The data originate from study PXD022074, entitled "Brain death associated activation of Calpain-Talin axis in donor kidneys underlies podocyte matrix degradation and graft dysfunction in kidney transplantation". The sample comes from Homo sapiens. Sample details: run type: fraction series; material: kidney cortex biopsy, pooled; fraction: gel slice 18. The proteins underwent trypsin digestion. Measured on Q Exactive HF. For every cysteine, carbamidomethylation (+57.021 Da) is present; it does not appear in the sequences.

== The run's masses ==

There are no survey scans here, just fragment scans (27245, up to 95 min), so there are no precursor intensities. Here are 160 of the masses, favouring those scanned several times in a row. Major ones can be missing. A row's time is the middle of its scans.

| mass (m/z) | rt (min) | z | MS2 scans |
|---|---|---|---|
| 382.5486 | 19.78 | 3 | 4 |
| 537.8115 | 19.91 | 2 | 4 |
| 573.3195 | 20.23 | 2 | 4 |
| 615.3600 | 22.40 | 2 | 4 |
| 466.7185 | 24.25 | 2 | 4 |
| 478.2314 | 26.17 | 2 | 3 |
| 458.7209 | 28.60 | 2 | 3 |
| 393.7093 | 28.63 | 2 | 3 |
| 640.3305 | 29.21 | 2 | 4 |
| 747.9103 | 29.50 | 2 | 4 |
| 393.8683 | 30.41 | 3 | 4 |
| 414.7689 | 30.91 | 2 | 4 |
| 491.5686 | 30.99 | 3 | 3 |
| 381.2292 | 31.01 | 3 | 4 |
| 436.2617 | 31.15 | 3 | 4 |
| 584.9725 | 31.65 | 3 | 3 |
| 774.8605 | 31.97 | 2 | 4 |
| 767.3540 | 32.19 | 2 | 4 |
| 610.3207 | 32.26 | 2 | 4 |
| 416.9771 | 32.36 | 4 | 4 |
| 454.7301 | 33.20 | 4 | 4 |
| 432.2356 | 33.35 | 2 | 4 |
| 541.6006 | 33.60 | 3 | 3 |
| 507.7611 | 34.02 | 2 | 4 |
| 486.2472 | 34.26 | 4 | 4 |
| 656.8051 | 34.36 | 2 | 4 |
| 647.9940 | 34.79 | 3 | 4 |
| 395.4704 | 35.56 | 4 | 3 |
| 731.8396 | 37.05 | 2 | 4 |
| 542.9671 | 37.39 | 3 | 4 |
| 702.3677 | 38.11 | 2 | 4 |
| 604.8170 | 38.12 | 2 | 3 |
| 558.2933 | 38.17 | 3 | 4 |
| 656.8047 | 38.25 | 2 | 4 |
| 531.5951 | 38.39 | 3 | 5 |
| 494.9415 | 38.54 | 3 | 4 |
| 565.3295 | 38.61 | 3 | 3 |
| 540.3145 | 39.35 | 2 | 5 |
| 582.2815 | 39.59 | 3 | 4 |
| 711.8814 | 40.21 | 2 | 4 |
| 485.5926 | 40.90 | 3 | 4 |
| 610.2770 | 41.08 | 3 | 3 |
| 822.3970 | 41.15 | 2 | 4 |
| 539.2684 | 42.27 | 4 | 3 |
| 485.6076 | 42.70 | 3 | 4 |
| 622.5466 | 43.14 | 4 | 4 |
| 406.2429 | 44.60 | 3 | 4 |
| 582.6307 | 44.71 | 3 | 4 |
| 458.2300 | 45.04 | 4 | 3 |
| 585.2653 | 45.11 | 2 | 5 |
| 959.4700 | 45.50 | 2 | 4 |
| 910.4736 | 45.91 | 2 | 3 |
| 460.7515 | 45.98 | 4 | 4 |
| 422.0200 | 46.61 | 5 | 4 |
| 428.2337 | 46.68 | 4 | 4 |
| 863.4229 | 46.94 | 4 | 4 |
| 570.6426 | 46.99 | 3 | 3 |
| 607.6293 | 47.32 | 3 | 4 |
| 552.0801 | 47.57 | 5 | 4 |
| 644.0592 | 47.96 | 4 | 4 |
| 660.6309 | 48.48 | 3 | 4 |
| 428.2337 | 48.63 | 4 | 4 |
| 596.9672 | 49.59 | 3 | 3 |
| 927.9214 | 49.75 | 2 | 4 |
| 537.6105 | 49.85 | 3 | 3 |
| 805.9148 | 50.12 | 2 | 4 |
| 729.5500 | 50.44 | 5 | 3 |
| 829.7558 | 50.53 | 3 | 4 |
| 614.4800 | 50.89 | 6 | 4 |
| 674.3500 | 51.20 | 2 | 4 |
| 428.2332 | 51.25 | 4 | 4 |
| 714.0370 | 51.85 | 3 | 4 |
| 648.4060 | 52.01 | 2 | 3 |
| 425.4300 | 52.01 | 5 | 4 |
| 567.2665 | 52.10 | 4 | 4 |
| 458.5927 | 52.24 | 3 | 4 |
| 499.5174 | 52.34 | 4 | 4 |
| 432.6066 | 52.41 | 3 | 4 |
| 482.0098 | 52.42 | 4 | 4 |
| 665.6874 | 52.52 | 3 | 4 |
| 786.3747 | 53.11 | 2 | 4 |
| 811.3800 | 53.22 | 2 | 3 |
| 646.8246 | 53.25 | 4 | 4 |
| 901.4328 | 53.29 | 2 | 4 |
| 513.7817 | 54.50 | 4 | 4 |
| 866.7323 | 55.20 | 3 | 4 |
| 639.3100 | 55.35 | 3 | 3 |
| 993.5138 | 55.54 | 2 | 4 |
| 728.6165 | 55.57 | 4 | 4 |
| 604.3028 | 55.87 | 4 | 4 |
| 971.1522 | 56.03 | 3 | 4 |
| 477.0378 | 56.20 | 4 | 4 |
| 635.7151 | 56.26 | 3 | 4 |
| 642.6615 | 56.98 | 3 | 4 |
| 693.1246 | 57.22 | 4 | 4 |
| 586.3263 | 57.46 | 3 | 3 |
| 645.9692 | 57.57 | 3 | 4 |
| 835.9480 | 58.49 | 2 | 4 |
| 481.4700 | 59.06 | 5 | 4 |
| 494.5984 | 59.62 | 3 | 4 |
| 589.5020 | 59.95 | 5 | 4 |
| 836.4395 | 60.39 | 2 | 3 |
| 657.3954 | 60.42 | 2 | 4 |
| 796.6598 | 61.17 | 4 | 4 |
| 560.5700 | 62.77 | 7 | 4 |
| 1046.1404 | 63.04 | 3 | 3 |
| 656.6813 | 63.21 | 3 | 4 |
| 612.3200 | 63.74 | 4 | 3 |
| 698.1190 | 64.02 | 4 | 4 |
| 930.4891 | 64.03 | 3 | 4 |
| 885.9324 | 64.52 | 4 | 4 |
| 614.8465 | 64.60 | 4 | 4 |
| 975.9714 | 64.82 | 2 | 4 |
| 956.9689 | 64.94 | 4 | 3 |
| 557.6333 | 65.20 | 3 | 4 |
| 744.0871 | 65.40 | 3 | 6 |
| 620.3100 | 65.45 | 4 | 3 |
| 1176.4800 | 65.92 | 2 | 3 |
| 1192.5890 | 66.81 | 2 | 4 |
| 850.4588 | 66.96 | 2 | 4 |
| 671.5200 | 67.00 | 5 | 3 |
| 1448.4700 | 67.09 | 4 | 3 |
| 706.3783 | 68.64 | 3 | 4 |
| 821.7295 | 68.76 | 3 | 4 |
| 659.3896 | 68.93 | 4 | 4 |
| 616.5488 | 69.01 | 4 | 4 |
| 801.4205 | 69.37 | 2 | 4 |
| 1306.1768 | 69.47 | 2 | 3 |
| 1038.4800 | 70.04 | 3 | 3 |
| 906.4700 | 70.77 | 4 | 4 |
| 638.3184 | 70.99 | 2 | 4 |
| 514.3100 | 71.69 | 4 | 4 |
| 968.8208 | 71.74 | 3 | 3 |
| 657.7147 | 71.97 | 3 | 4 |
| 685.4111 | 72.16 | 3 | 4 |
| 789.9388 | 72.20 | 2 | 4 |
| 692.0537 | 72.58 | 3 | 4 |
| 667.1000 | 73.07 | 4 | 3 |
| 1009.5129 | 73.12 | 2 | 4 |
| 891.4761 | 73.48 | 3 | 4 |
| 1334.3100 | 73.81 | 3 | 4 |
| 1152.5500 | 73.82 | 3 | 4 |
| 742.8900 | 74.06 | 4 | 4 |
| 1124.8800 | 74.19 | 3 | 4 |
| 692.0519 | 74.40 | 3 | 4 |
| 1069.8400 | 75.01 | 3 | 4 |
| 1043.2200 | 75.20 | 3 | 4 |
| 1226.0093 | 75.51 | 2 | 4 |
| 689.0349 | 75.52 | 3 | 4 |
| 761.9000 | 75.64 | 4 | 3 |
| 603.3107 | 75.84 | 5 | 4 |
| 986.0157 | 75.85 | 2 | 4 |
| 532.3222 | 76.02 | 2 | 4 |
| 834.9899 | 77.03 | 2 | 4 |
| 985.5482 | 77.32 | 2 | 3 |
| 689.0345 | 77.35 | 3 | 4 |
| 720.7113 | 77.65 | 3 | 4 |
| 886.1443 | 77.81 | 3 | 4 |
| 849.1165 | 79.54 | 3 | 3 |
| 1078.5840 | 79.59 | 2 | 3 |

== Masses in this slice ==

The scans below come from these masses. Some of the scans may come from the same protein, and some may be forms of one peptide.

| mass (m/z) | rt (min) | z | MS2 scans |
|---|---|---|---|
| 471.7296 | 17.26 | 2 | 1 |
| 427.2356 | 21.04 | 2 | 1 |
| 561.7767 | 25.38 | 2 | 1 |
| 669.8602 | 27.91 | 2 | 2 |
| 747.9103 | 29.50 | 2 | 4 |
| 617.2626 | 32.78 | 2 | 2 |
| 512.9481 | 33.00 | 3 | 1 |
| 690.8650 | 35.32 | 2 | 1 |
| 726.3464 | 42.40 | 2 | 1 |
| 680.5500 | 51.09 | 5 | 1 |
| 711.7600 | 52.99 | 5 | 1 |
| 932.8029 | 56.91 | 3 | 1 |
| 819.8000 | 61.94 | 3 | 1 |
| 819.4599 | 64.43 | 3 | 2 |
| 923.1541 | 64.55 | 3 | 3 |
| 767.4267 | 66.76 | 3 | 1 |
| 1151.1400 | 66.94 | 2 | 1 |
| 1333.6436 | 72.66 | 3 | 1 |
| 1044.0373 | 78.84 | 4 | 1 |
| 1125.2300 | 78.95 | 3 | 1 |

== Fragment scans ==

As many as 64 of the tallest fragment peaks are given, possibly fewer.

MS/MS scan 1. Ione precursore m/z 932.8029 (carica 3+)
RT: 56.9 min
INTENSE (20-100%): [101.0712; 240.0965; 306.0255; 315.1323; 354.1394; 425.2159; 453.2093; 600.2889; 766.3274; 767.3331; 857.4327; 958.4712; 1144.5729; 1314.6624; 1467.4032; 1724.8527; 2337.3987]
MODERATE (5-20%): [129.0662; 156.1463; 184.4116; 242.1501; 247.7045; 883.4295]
Peptide call: QQNVDQAVATLQGEGLSVTGTVCHVGK (tentative)
Protein: Dehydrogenase/reductase SDR family member 4 (DHRS4, Q9BTZ2) (or a close relative), if the peptide is right
Peak assignments: 101.0712 [a1]; 240.0965 [b2-NH3]; 242.1501 [internal LQ]; 354.1394 [b3-NH3]; 453.2093 [b4-NH3]; 600.2889 [y5]; 767.3331 [b7-NH3]; 857.4327 [y8]; 883.4295 [b8]; 958.4712 [y9]; 1144.5729 [y11]; 1314.6624 [y13]; 1724.8527 [y17-NH3]

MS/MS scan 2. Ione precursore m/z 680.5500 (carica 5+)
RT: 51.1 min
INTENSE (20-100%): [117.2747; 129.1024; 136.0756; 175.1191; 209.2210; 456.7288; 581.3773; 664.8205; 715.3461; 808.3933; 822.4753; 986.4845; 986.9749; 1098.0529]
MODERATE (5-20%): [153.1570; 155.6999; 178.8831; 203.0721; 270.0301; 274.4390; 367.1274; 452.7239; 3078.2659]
Peptide call: KQQNVDQAVATLQGEGLSVTGTVCHVGKAEDR picked at isotope +3 (tentative)
Protein: Dehydrogenase/reductase SDR family member 4 (DHRS4, Q9BTZ2) (or a close relative), if the peptide is right
Peak assignments: 175.1191 [y1]; 456.7288 [b8++]; 664.8205 [y12++]; 715.3461 [y13++]; 808.3933 [y15++]; 986.4845 [y19++]; 1098.0529 [y21-H2O++]

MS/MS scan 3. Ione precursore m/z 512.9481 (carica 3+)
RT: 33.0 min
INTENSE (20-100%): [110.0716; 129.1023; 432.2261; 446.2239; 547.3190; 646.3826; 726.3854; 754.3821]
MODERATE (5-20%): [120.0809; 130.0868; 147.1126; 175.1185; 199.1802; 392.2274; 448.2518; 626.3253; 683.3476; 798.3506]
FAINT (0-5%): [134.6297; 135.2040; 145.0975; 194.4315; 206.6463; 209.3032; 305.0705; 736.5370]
Peptide call: [+42.0106]-RLAQDGAHVVVSSR (leaning)
Protein: Dehydrogenase/reductase SDR family member 4 (DHRS4, Q9BTZ2), if the peptide is right
Peak assignments: 110.0716 [imm(H)]; 175.1185 [y1]; 392.2274 [y7++]; 446.2239 [b8++]; 448.2518 [y4]; 547.3190 [y5]; 626.3253 [b5]; 646.3826 [y6]; 683.3476 [b6]; 726.3854 [a7]; 754.3821 [b7]

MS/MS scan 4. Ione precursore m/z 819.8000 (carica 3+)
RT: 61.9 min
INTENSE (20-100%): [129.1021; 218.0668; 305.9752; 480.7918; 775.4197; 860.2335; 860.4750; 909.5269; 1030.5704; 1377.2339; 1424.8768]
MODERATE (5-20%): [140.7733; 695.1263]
Peptide call: DPLANKVALVTASTDGIGFAIARR picked at isotope +1 (tentative)
Protein: Dehydrogenase/reductase SDR family member 4 (DHRS4, Q9BTZ2), if the peptide is right
Peak assignments: 480.7918 [y9++]; 909.5269 [y18++]; 1030.5704 [y20++]

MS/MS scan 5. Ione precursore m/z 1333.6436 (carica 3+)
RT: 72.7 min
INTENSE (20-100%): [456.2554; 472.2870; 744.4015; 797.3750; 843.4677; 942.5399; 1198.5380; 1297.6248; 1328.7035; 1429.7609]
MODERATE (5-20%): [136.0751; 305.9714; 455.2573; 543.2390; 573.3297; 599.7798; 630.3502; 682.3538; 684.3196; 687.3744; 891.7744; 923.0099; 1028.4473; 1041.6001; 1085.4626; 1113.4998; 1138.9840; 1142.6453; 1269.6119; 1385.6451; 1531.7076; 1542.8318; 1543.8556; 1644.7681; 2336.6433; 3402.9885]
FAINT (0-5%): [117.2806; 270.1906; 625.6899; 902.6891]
Peptide call: RLGEPEDCAGIVSFLCSEDASYITGETVVVGGGTPSRL (confident)
Protein: Dehydrogenase/reductase SDR family member 4 (DHRS4, Q9BTZ2)
Peak assignments: 136.0751 [imm(Y)]; 270.1906 [b2]; 455.2573 [y4-NH3]; 456.2554 [b4]; 472.2870 [y4]; 543.2390 [b10++]; 573.3297 [y5]; 599.7798 [b11++]; 630.3502 [y6]; 682.3538 [b6]; 684.3196 [b13-NH3++]; 687.3744 [y7]; 744.4015 [y8]; 797.3750 [b7]; 843.4677 [y9]; 942.5399 [y10]; 1028.4473 [b9]; 1041.6001 [y11]; 1085.4626 [b10]; 1138.9840 [b21-NH3++]; 1142.6453 [y12]; 1198.5380 [b11]; 1269.6119 [a12]; 1297.6248 [b12]; 1328.7035 [y14]; 1429.7609 [y15]; 1531.7076 [b14]; 1542.8318 [y16]

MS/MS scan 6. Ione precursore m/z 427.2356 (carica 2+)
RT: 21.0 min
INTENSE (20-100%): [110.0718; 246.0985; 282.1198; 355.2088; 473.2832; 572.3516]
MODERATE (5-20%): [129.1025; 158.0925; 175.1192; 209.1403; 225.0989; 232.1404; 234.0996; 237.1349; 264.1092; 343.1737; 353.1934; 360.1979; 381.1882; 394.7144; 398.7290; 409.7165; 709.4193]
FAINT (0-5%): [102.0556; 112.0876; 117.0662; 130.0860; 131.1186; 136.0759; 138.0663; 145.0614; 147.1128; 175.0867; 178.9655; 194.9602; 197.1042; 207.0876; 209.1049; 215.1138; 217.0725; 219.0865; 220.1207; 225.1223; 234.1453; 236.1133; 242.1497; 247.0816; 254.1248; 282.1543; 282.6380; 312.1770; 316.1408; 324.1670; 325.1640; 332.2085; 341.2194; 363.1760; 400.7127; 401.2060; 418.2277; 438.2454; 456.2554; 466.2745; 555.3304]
Peptide call: GSHVLQGR (confident)
Protein: Zinc-alpha-2-glycoprotein (AZGP1, P25311)
Peak assignments: 110.0718 [imm(H)]; 112.0876 [imm(R-NH3)]; 117.0662 [a2]; 145.0614 [b2]; 158.0925 [y1-NH3]; 175.1192 [y1]; 197.1042 [internal SH-CO]; 207.0876 [internal SH-H2O]; 209.1403 [internal HV-CO]; 215.1138 [y2-NH3]; 225.0989 [internal SH]; 232.1404 [y2]; 237.1349 [internal HV]; 242.1497 [internal LQ]; 254.1248 [a3]; 264.1092 [b3-H2O]; 282.1198 [b3]; 324.1670 [internal SHV]; 341.2194 [internal VLQ]; 343.1737 [y3-NH3]; 353.1934 [a4]; 355.2088 [y6++]; 360.1979 [y3]; 363.1760 [b4-H2O]; 381.1882 [b4]; 398.7290 [y7++]; 418.2277 [p-H2O++]; 456.2554 [y4-NH3]; 473.2832 [y4]; 555.3304 [y5-NH3]; 572.3516 [y5]

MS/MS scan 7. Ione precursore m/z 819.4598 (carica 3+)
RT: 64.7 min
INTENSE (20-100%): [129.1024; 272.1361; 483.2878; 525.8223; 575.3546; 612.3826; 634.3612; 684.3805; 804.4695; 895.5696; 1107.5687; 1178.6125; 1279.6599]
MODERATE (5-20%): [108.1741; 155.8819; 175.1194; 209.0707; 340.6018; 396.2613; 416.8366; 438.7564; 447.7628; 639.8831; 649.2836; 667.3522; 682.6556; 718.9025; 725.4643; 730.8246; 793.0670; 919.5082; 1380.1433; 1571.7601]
Peptide call: RDPLANKVALVTASTDGIGFAIAR (confident)
Protein: Dehydrogenase/reductase SDR family member 4 (DHRS4, Q9BTZ2)
Peak assignments: 175.1194 [y1]; 272.1361 [b2]; 438.7564 [b8-H2O++]; 447.7628 [b8++]; 483.2878 [b9++]; 634.3612 [y6]; 639.8831 [b12++]; 667.3522 [b6]; 718.9025 [b14++]; 804.4695 [y8]; 919.5082 [y9]; 1107.5687 [y11]; 1178.6125 [y12]; 1279.6599 [y13]

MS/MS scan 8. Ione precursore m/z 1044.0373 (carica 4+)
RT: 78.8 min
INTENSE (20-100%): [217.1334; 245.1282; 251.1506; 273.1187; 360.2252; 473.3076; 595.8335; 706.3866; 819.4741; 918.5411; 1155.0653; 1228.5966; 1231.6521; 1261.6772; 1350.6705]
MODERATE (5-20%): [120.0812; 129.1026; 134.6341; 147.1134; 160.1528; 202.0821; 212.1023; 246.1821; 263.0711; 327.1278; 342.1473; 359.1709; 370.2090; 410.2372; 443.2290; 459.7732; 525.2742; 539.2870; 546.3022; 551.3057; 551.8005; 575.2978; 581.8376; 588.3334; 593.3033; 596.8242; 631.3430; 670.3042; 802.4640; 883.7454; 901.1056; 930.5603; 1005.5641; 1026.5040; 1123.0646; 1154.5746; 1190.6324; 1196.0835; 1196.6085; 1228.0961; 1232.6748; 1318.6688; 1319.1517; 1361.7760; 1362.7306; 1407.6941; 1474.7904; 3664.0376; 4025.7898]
Peptide call: LHGGIDILVSNAAVNPFFGSLM[+15.9949]DVTEEVWDKTLDINVK (tentative); alternatively LHGGIDILVSNAAVNPFFGSIM[+15.9949]DVTEEVWDKTLDINVK (tentative)
Protein: Dehydrogenase/reductase SDR family member 4 (DHRS4, Q9BTZ2) (or a close relative)
Peak assignments, assuming the first: 120.0812 [imm(F)]; 129.1026 [y1-H2O]; 147.1134 [y1]; 202.0821 [internal SN]; 212.1023 [internal NP]; 217.1334 [internal PF-CO]; 245.1282 [internal PF]; 246.1821 [y2]; 251.1506 [b2]; 263.0711 [internal M[+15.9949]D]; 273.1187 [internal SNA]; 359.1709 [internal NPF]; 360.2252 [y3]; 410.2372 [b8++]; 459.7732 [b9++]; 473.3076 [y4]; 551.3057 [b11-H2O++]; 551.8005 [b11-NH3++]; 575.2978 [b6-H2O]; 588.3334 [y5]; 593.3033 [b6]; 595.8335 [b12++]; 631.3430 [b13++]; 706.3866 [b7]; 802.4640 [y7]; 819.4741 [b8]; 918.5411 [b9]; 930.5603 [y8]; 1005.5641 [b10]; 1154.5746 [y20++]; 1190.6324 [b12]; 1228.0961 [y21++]; 1228.5966 [y21++ isotope]; 1231.6521 [y10]; 1261.6772 [b13]; 1474.7904 [b15]

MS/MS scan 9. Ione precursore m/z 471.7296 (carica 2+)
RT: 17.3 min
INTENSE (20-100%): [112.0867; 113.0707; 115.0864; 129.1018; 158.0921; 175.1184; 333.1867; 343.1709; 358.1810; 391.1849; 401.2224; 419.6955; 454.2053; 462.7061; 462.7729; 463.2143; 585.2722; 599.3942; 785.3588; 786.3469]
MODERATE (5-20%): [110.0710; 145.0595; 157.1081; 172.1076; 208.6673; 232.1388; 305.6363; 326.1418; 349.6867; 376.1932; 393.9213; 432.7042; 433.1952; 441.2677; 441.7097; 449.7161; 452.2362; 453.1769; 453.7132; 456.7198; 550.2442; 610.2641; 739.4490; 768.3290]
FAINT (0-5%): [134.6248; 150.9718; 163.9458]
Peptide call: SGGRDHTGR (confident)
Protein: Large ribosomal subunit protein uL2m (MRPL2, Q5T653)
Peak assignments: 110.0710 [imm(H)]; 112.0867 [imm(R-NH3)]; 145.0595 [b2]; 157.1081 [y1-H2O]; 158.0921 [y1-NH3]; 175.1184 [y1]; 232.1388 [y2]; 305.6363 [b6++]; 333.1867 [y3]; 358.1810 [b4]; 391.1849 [y7-NH3++]; 419.6955 [y8-NH3++]; 452.2362 [y4-H2O]; 463.2143 [p-NH3++]; 585.2722 [y5]; 610.2641 [b6]; 768.3290 [b8]

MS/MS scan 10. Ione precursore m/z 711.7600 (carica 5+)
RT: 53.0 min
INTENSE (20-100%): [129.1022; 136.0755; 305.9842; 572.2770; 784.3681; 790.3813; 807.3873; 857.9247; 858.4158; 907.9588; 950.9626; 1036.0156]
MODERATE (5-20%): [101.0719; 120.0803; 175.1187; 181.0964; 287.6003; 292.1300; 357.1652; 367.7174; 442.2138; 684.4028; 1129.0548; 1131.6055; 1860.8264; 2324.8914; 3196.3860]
Peptide call: QQNVDQAVATLQGEGLSVTGTVCHVGKAEDRER picked at isotope +2 (tentative)
Protein: Dehydrogenase/reductase SDR family member 4 (DHRS4, Q9BTZ2) (or a close relative), if the peptide is right
Peak assignments: 101.0719 [a1]; 175.1187 [y1]; 572.2770 [y15+++]; 784.3681 [b7]; 807.3873 [y14++]; 857.9247 [y15++]; 950.9626 [y17++]; 1036.0156 [y19++]; 1129.0548 [y21++]

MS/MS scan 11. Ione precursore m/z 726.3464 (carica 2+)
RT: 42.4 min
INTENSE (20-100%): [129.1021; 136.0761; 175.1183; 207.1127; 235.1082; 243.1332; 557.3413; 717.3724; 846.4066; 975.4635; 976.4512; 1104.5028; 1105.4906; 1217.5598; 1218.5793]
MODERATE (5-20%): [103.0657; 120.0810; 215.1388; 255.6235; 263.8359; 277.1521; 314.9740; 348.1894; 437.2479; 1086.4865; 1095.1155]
Peptide call: AYLEEECPATLR (confident)
Protein: Zinc-alpha-2-glycoprotein (AZGP1, P25311)
Peak assignments: 136.0761 [imm(Y)]; 175.1183 [y1]; 207.1127 [a2]; 215.1388 [internal TL]; 235.1082 [b2]; 243.1332 [internal LE]; 348.1894 [b3]; 557.3413 [y5]; 717.3724 [y6]; 846.4066 [y7]; 975.4635 [y8]; 1086.4865 [y9-H2O]; 1104.5028 [y9]; 1217.5598 [y10]

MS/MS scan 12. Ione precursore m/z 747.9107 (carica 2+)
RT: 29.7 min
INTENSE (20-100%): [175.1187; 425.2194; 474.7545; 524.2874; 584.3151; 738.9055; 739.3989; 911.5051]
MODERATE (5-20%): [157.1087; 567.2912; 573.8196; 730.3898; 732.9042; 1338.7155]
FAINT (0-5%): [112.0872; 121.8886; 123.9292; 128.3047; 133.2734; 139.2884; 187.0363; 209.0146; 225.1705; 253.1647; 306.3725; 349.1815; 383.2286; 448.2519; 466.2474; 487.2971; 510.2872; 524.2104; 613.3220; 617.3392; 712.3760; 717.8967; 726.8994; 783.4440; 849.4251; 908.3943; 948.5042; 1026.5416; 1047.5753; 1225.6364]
Peptide call: RLAQDGAHVVVSSR (confident)
Protein: Dehydrogenase/reductase SDR family member 4 (DHRS4, Q9BTZ2)
Peak assignments: 112.0872 [imm(R-NH3)]; 157.1087 [y1-H2O]; 175.1187 [y1]; 253.1647 [b2-NH3]; 349.1815 [y3]; 383.2286 [y7-H2O++]; 425.2194 [b8++]; 448.2519 [y4]; 466.2474 [b9-NH3++]; 474.7545 [b9++]; 524.2874 [b10++]; 567.2912 [b5-NH3]; 573.8196 [b11++]; 584.3151 [b5]; 613.3220 [y12++]; 617.3392 [b12++]; 712.3760 [b7]; 738.9055 [p-H2O++]; 739.3989 [p-NH3++]; 783.4440 [y7]; 849.4251 [b8]; 911.5051 [y9]; 948.5042 [b9]; 1026.5416 [y10]; 1047.5753 [b10]; 1225.6364 [y12]; 1338.7155 [y13]

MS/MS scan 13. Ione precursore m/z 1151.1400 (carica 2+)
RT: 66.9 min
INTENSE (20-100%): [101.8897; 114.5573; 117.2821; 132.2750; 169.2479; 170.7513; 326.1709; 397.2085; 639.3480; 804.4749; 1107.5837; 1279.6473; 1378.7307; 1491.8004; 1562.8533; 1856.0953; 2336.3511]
Peptide call: DPLANKVALVTASTDGIGFAIAR picked at isotope +1 (fairly confident)
Protein: Dehydrogenase/reductase SDR family member 4 (DHRS4, Q9BTZ2)
Peak assignments: 326.1709 [b3]; 397.2085 [b4]; 639.3480 [b6]; 804.4749 [y8]; 1107.5837 [y11]; 1279.6473 [y13]; 1378.7307 [y14]; 1491.8004 [y15]; 1562.8533 [y16]

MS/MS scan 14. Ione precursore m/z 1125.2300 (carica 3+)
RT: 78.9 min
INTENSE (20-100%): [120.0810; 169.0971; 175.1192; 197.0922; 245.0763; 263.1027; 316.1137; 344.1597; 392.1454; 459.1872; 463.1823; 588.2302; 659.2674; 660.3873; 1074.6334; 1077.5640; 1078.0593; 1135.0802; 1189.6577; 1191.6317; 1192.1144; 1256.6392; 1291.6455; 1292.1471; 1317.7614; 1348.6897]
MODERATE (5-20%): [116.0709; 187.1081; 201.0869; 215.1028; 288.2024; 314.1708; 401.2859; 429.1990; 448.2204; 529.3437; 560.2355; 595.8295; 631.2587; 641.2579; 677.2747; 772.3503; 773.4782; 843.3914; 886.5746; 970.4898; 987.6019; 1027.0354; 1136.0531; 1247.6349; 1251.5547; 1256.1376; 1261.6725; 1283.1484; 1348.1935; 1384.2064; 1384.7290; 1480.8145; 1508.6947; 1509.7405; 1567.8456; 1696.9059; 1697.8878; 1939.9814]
Peptide call: LHGGIDILVSNAAVNPFFGSLMDVTEEVWDK (doubtful); alternatively LHGGIDILVSNAAVNPFFGSIMDVTEEVWDK (doubtful)
Protein: Dehydrogenase/reductase SDR family member 4 (DHRS4, Q9BTZ2) (or a close relative), if the peptide is right
Peak assignments, assuming the first: 120.0810 [imm(F)]; 448.2204 [y3]; 595.8295 [b12++]; 1251.5547 [y10]; 1508.6947 [y13]

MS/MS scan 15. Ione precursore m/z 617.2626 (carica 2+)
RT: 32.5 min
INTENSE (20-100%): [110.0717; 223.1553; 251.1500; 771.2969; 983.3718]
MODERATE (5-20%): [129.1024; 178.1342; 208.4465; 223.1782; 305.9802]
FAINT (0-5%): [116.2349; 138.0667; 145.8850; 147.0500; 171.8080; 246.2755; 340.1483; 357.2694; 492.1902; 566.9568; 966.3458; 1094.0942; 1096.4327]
Peptide call: none found

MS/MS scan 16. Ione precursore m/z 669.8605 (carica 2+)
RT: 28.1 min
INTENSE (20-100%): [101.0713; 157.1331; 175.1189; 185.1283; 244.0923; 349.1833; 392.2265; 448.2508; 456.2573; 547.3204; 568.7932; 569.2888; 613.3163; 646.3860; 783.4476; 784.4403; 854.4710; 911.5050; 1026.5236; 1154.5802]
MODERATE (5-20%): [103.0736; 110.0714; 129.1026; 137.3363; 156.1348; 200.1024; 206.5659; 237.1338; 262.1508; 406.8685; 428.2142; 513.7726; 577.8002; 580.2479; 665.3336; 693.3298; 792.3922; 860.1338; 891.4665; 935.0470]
Compared with scan 12, the neutral mass is about 156.10 Da lighter. The peaks in common include that scan's y1, y3, y4, y7, y9, y10 and y12++. Shifted by that mass: that scan's b5 to 428.2142 (b4 here), b8 to 693.3298 (b7 here), b9 to 792.3922 (b8 here), b10 to 891.4665 (b9 here).
Peptide call: LAQDGAHVVVSSR (confident)
Protein: Dehydrogenase/reductase SDR family member 4 (DHRS4, Q9BTZ2)
Peak assignments: 101.0713 [imm(Q)]; 110.0714 [imm(H)]; 157.1331 [a2]; 175.1189 [y1]; 185.1283 [b2]; 200.1024 [internal AQ]; 237.1338 [internal HV]; 244.0923 [internal QD]; 262.1508 [y2]; 349.1833 [y3]; 392.2265 [y7++]; 428.2142 [b4]; 448.2508 [y4]; 456.2573 [y9++]; 513.7726 [y10++]; 547.3204 [y5]; 568.7932 [y11-H2O++]; 569.2888 [y11-NH3++]; 577.8002 [y11++]; 613.3163 [y12++]; 646.3860 [y6]; 665.3336 [a7]; 693.3298 [b7]; 783.4476 [y7]; 792.3922 [b8]; 891.4665 [b9]; 911.5050 [y9]; 1026.5236 [y10]; 1154.5802 [y11]

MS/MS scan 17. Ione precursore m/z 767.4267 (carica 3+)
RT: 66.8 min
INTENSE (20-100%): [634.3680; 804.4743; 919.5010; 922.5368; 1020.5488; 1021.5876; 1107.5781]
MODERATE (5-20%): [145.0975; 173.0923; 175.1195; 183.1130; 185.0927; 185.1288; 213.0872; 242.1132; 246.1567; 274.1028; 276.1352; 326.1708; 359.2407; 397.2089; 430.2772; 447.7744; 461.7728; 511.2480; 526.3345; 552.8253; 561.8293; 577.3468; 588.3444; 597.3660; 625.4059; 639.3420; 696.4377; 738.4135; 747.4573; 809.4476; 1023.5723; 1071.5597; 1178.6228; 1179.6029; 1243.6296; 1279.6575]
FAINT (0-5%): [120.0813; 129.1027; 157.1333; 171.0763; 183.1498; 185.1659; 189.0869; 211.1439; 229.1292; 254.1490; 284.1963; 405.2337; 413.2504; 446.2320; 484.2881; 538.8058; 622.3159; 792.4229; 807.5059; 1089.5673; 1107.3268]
Relative to scan 7, the neutral mass is about 156.10 Da lighter. Recurring here: that scan's y1, y6, y8, y9, y11, y12 and y13. Moved by the same mass, divided by the ion's charge: scan 7's b6 to 511.2480 (b5 here), b9++ to 405.2337 (b8++ here), b12++ to 561.8293 (b11++ here).
Peptide call: DPLANKVALVTASTDGIGFAIAR (confident)
Protein: Dehydrogenase/reductase SDR family member 4 (DHRS4, Q9BTZ2)
Peak assignments: 120.0813 [imm(F)]; 145.0975 [internal TA-CO]; 157.1333 [internal LA-CO]; 171.0763 [internal ST-H2O]; 173.0923 [internal TA]; 175.1195 [y1]; 183.1498 [internal PL-CO]; 185.0927 [a2]; 185.1288 [internal LA]; 189.0869 [internal ST]; 211.1439 [internal PL]; 213.0872 [b2]; 229.1292 [y2-NH3]; 246.1567 [y2]; 274.1028 [internal TDG]; 276.1352 [internal GFA]; 284.1963 [internal VAL]; 326.1708 [b3]; 359.2407 [y3]; 397.2089 [b4]; 405.2337 [b8++]; 413.2504 [y4-NH3]; 430.2772 [y4]; 461.7728 [b9++]; 511.2480 [b5]; 552.8253 [b11-H2O++]; 561.8293 [b11++]; 577.3468 [y5]; 588.3444 [b12-H2O++]; 622.3159 [b6-NH3]; 634.3680 [y6]; 639.3420 [b6]; 738.4135 [b7]; 747.4573 [y7]; 792.4229 [b8-NH3]; 804.4743 [y8]; 809.4476 [b8]; 919.5010 [y9]; 922.5368 [b9]; 1020.5488 [y10]; 1089.5673 [y11-H2O]; 1107.5781 [y11]; 1178.6228 [y12]; 1279.6575 [y13]

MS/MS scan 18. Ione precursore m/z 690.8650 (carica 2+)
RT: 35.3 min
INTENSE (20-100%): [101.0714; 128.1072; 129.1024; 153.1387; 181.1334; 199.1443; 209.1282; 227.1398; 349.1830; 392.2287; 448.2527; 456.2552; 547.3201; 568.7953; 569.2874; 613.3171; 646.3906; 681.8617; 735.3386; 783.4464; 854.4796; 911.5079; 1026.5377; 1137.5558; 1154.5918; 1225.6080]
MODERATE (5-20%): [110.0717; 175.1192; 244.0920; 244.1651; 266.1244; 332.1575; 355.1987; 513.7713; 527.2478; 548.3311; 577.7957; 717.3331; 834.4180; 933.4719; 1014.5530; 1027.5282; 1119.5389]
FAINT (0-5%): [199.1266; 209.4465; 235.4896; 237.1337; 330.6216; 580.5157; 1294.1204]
Relative to scan 16, this peptide measures about 42.01 Da heavier. Recurring here: that scan's y7++, y9, y9++, y10, y10++, y11, y11++ and y12++. Moved by the same mass: that scan's b2 to 227.1398, b7 to 735.3386, b8 to 834.4180, b9 to 933.4719.
Peptide call: [+42.0106]-LAQDGAHVVVSSR (fairly confident)
Protein: Dehydrogenase/reductase SDR family member 4 (DHRS4, Q9BTZ2)
Peak assignments: 101.0714 [imm(Q)]; 110.0717 [imm(H)]; 128.1072 [a1]; 175.1192 [y1]; 199.1443 [a2]; 209.1282 [b2-H2O]; 227.1398 [b2]; 237.1337 [internal HV]; 244.0920 [internal QD]; 266.1244 [internal GAH]; 332.1575 [y3-NH3]; 349.1830 [y3]; 355.1987 [b3]; 392.2287 [y7++]; 448.2527 [y4]; 456.2552 [y9++]; 513.7713 [y10++]; 527.2478 [b5]; 547.3201 [y5]; 568.7953 [y11-H2O++]; 569.2874 [y11-NH3++]; 577.7957 [y11++]; 613.3171 [y12++]; 646.3906 [y6]; 681.8617 [p-H2O++]; 717.3331 [b7-H2O]; 735.3386 [b7]; 783.4464 [y7]; 834.4180 [b8]; 854.4796 [y8]; 911.5079 [y9]; 933.4719 [b9]; 1014.5530 [b10-H2O]; 1026.5377 [y10]; 1137.5558 [y11-NH3]; 1154.5918 [y11]

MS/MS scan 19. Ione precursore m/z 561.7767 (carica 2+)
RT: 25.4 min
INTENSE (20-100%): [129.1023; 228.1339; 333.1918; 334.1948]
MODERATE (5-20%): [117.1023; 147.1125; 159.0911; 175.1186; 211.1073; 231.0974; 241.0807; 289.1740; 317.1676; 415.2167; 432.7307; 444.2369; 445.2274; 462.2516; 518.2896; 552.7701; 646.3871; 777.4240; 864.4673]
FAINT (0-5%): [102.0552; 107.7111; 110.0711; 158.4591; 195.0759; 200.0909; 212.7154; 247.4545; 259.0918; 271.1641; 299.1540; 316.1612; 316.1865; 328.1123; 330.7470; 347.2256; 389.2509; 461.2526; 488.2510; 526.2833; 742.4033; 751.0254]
Peptide call: EESMKETLR (confident)
Protein: Dehydrogenase/reductase SDR family member 4 (DHRS4, Q9BTZ2) (or a close relative)
Peak assignments: 102.0552 [a1]; 175.1186 [y1]; 231.0974 [a2]; 241.0807 [b2-H2O]; 259.0918 [b2]; 328.1123 [b3-H2O]; 389.2509 [y3]; 432.7307 [y7++]; 488.2510 [y8-H2O++]; 518.2896 [y4]; 552.7701 [p-H2O++]; 646.3871 [y5]; 777.4240 [y6]; 864.4673 [y7]

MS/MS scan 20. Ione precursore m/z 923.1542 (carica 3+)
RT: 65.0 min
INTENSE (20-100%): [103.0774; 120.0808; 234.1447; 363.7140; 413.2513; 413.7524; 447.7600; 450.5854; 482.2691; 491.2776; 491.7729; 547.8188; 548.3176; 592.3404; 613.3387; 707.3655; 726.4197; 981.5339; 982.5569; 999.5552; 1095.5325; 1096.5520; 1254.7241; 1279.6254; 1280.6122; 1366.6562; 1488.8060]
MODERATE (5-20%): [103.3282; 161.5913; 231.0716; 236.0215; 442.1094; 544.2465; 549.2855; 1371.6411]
Peptide call: RGGGSVVIVSSIAAFSPSPGFSPYNVSK (fairly confident)
Protein: Dehydrogenase/reductase SDR family member 4 (DHRS4, Q9BTZ2) (or a close relative)
Peak assignments: 120.0808 [imm(F)]; 234.1447 [y2]; 363.7140 [b8++]; 413.2513 [b9++]; 447.7600 [b10-H2O++]; 491.2776 [b11-H2O++]; 491.7729 [b11-NH3++]; 547.8188 [b12-H2O++]; 548.3176 [b12-NH3++]; 592.3404 [b13++]; 613.3387 [b7]; 707.3655 [y6]; 726.4197 [b8]; 981.5339 [b11-H2O]; 999.5552 [b11]; 1095.5325 [y10]; 1254.7241 [b14]; 1279.6254 [y12]; 1366.6562 [y13]; 1488.8060 [b16]

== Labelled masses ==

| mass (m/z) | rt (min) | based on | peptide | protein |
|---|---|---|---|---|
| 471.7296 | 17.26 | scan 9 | SGGRDHTGR | MRPL2 |
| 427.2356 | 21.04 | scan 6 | GSHVLQGR | AZGP1 |
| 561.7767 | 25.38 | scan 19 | EESMKETLR | DHRS4 (or a close relative) |
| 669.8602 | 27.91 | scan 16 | LAQDGAHVVVSSR | DHRS4 |
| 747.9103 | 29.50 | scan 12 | RLAQDGAHVVVSSR | DHRS4 |
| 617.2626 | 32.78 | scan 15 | unassigned | - |
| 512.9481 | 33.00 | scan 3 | [+42.0106]-RLAQDGAHVVVSSR (uncertain) | DHRS4, if the peptide is right |
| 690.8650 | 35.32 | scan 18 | [+42.0106]-LAQDGAHVVVSSR | DHRS4 |
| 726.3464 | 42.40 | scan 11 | AYLEEECPATLR | AZGP1 |
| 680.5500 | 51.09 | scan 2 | KQQNVDQAVATLQGEGLSVTGTVCHVGKAEDR picked at isotope +3 (uncertain) | DHRS4 (or a close relative), if the peptide is right |
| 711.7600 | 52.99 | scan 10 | QQNVDQAVATLQGEGLSVTGTVCHVGKAEDRER picked at isotope +2 (uncertain) | DHRS4 (or a close relative), if the peptide is right |
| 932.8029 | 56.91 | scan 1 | QQNVDQAVATLQGEGLSVTGTVCHVGK (uncertain) | DHRS4 (or a close relative), if the peptide is right |
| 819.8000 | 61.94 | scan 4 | DPLANKVALVTASTDGIGFAIARR picked at isotope +1 (uncertain) | DHRS4, if the peptide is right |
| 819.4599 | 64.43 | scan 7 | RDPLANKVALVTASTDGIGFAIAR | DHRS4 |
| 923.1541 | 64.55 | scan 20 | RGGGSVVIVSSIAAFSPSPGFSPYNVSK | DHRS4 (or a close relative) |
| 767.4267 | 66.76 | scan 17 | DPLANKVALVTASTDGIGFAIAR | DHRS4 |
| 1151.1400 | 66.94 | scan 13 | DPLANKVALVTASTDGIGFAIAR picked at isotope +1 | DHRS4 |
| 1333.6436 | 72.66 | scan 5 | RLGEPEDCAGIVSFLCSEDASYITGETVVVGGGTPSRL | DHRS4 |
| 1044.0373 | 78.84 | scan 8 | LHGGIDILVSNAAVNPFFGSLM[+15.9949]DVTEEVWDKTLDINVK (I or L uncertain) | DHRS4 (or a close relative) |
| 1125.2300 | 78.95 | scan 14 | LHGGIDILVSNAAVNPFFGSLMDVTEEVWDK (only a guess) | DHRS4 (or a close relative), if the peptide is right |

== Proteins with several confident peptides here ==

- Scans 5, 7, 8, 12, 13, 16, 17, 18, 19 and 20: 8 peptides of Dehydrogenase/reductase SDR family member 4 (DHRS4, Q9BTZ2). These scans cover residues 27-64, 106-143, 159-186, 230-238 and 241-278 of its 278 residues. 3 of the peptides could also come from a close relative. Scans 1, 2, 3, 4, 10 and 14 may belong here too.
- Scans 6 and 11: 2 peptides of Zinc-alpha-2-glycoprotein (AZGP1, P25311). These scans cover residues 113-120 and 180-191 of its 298 residues.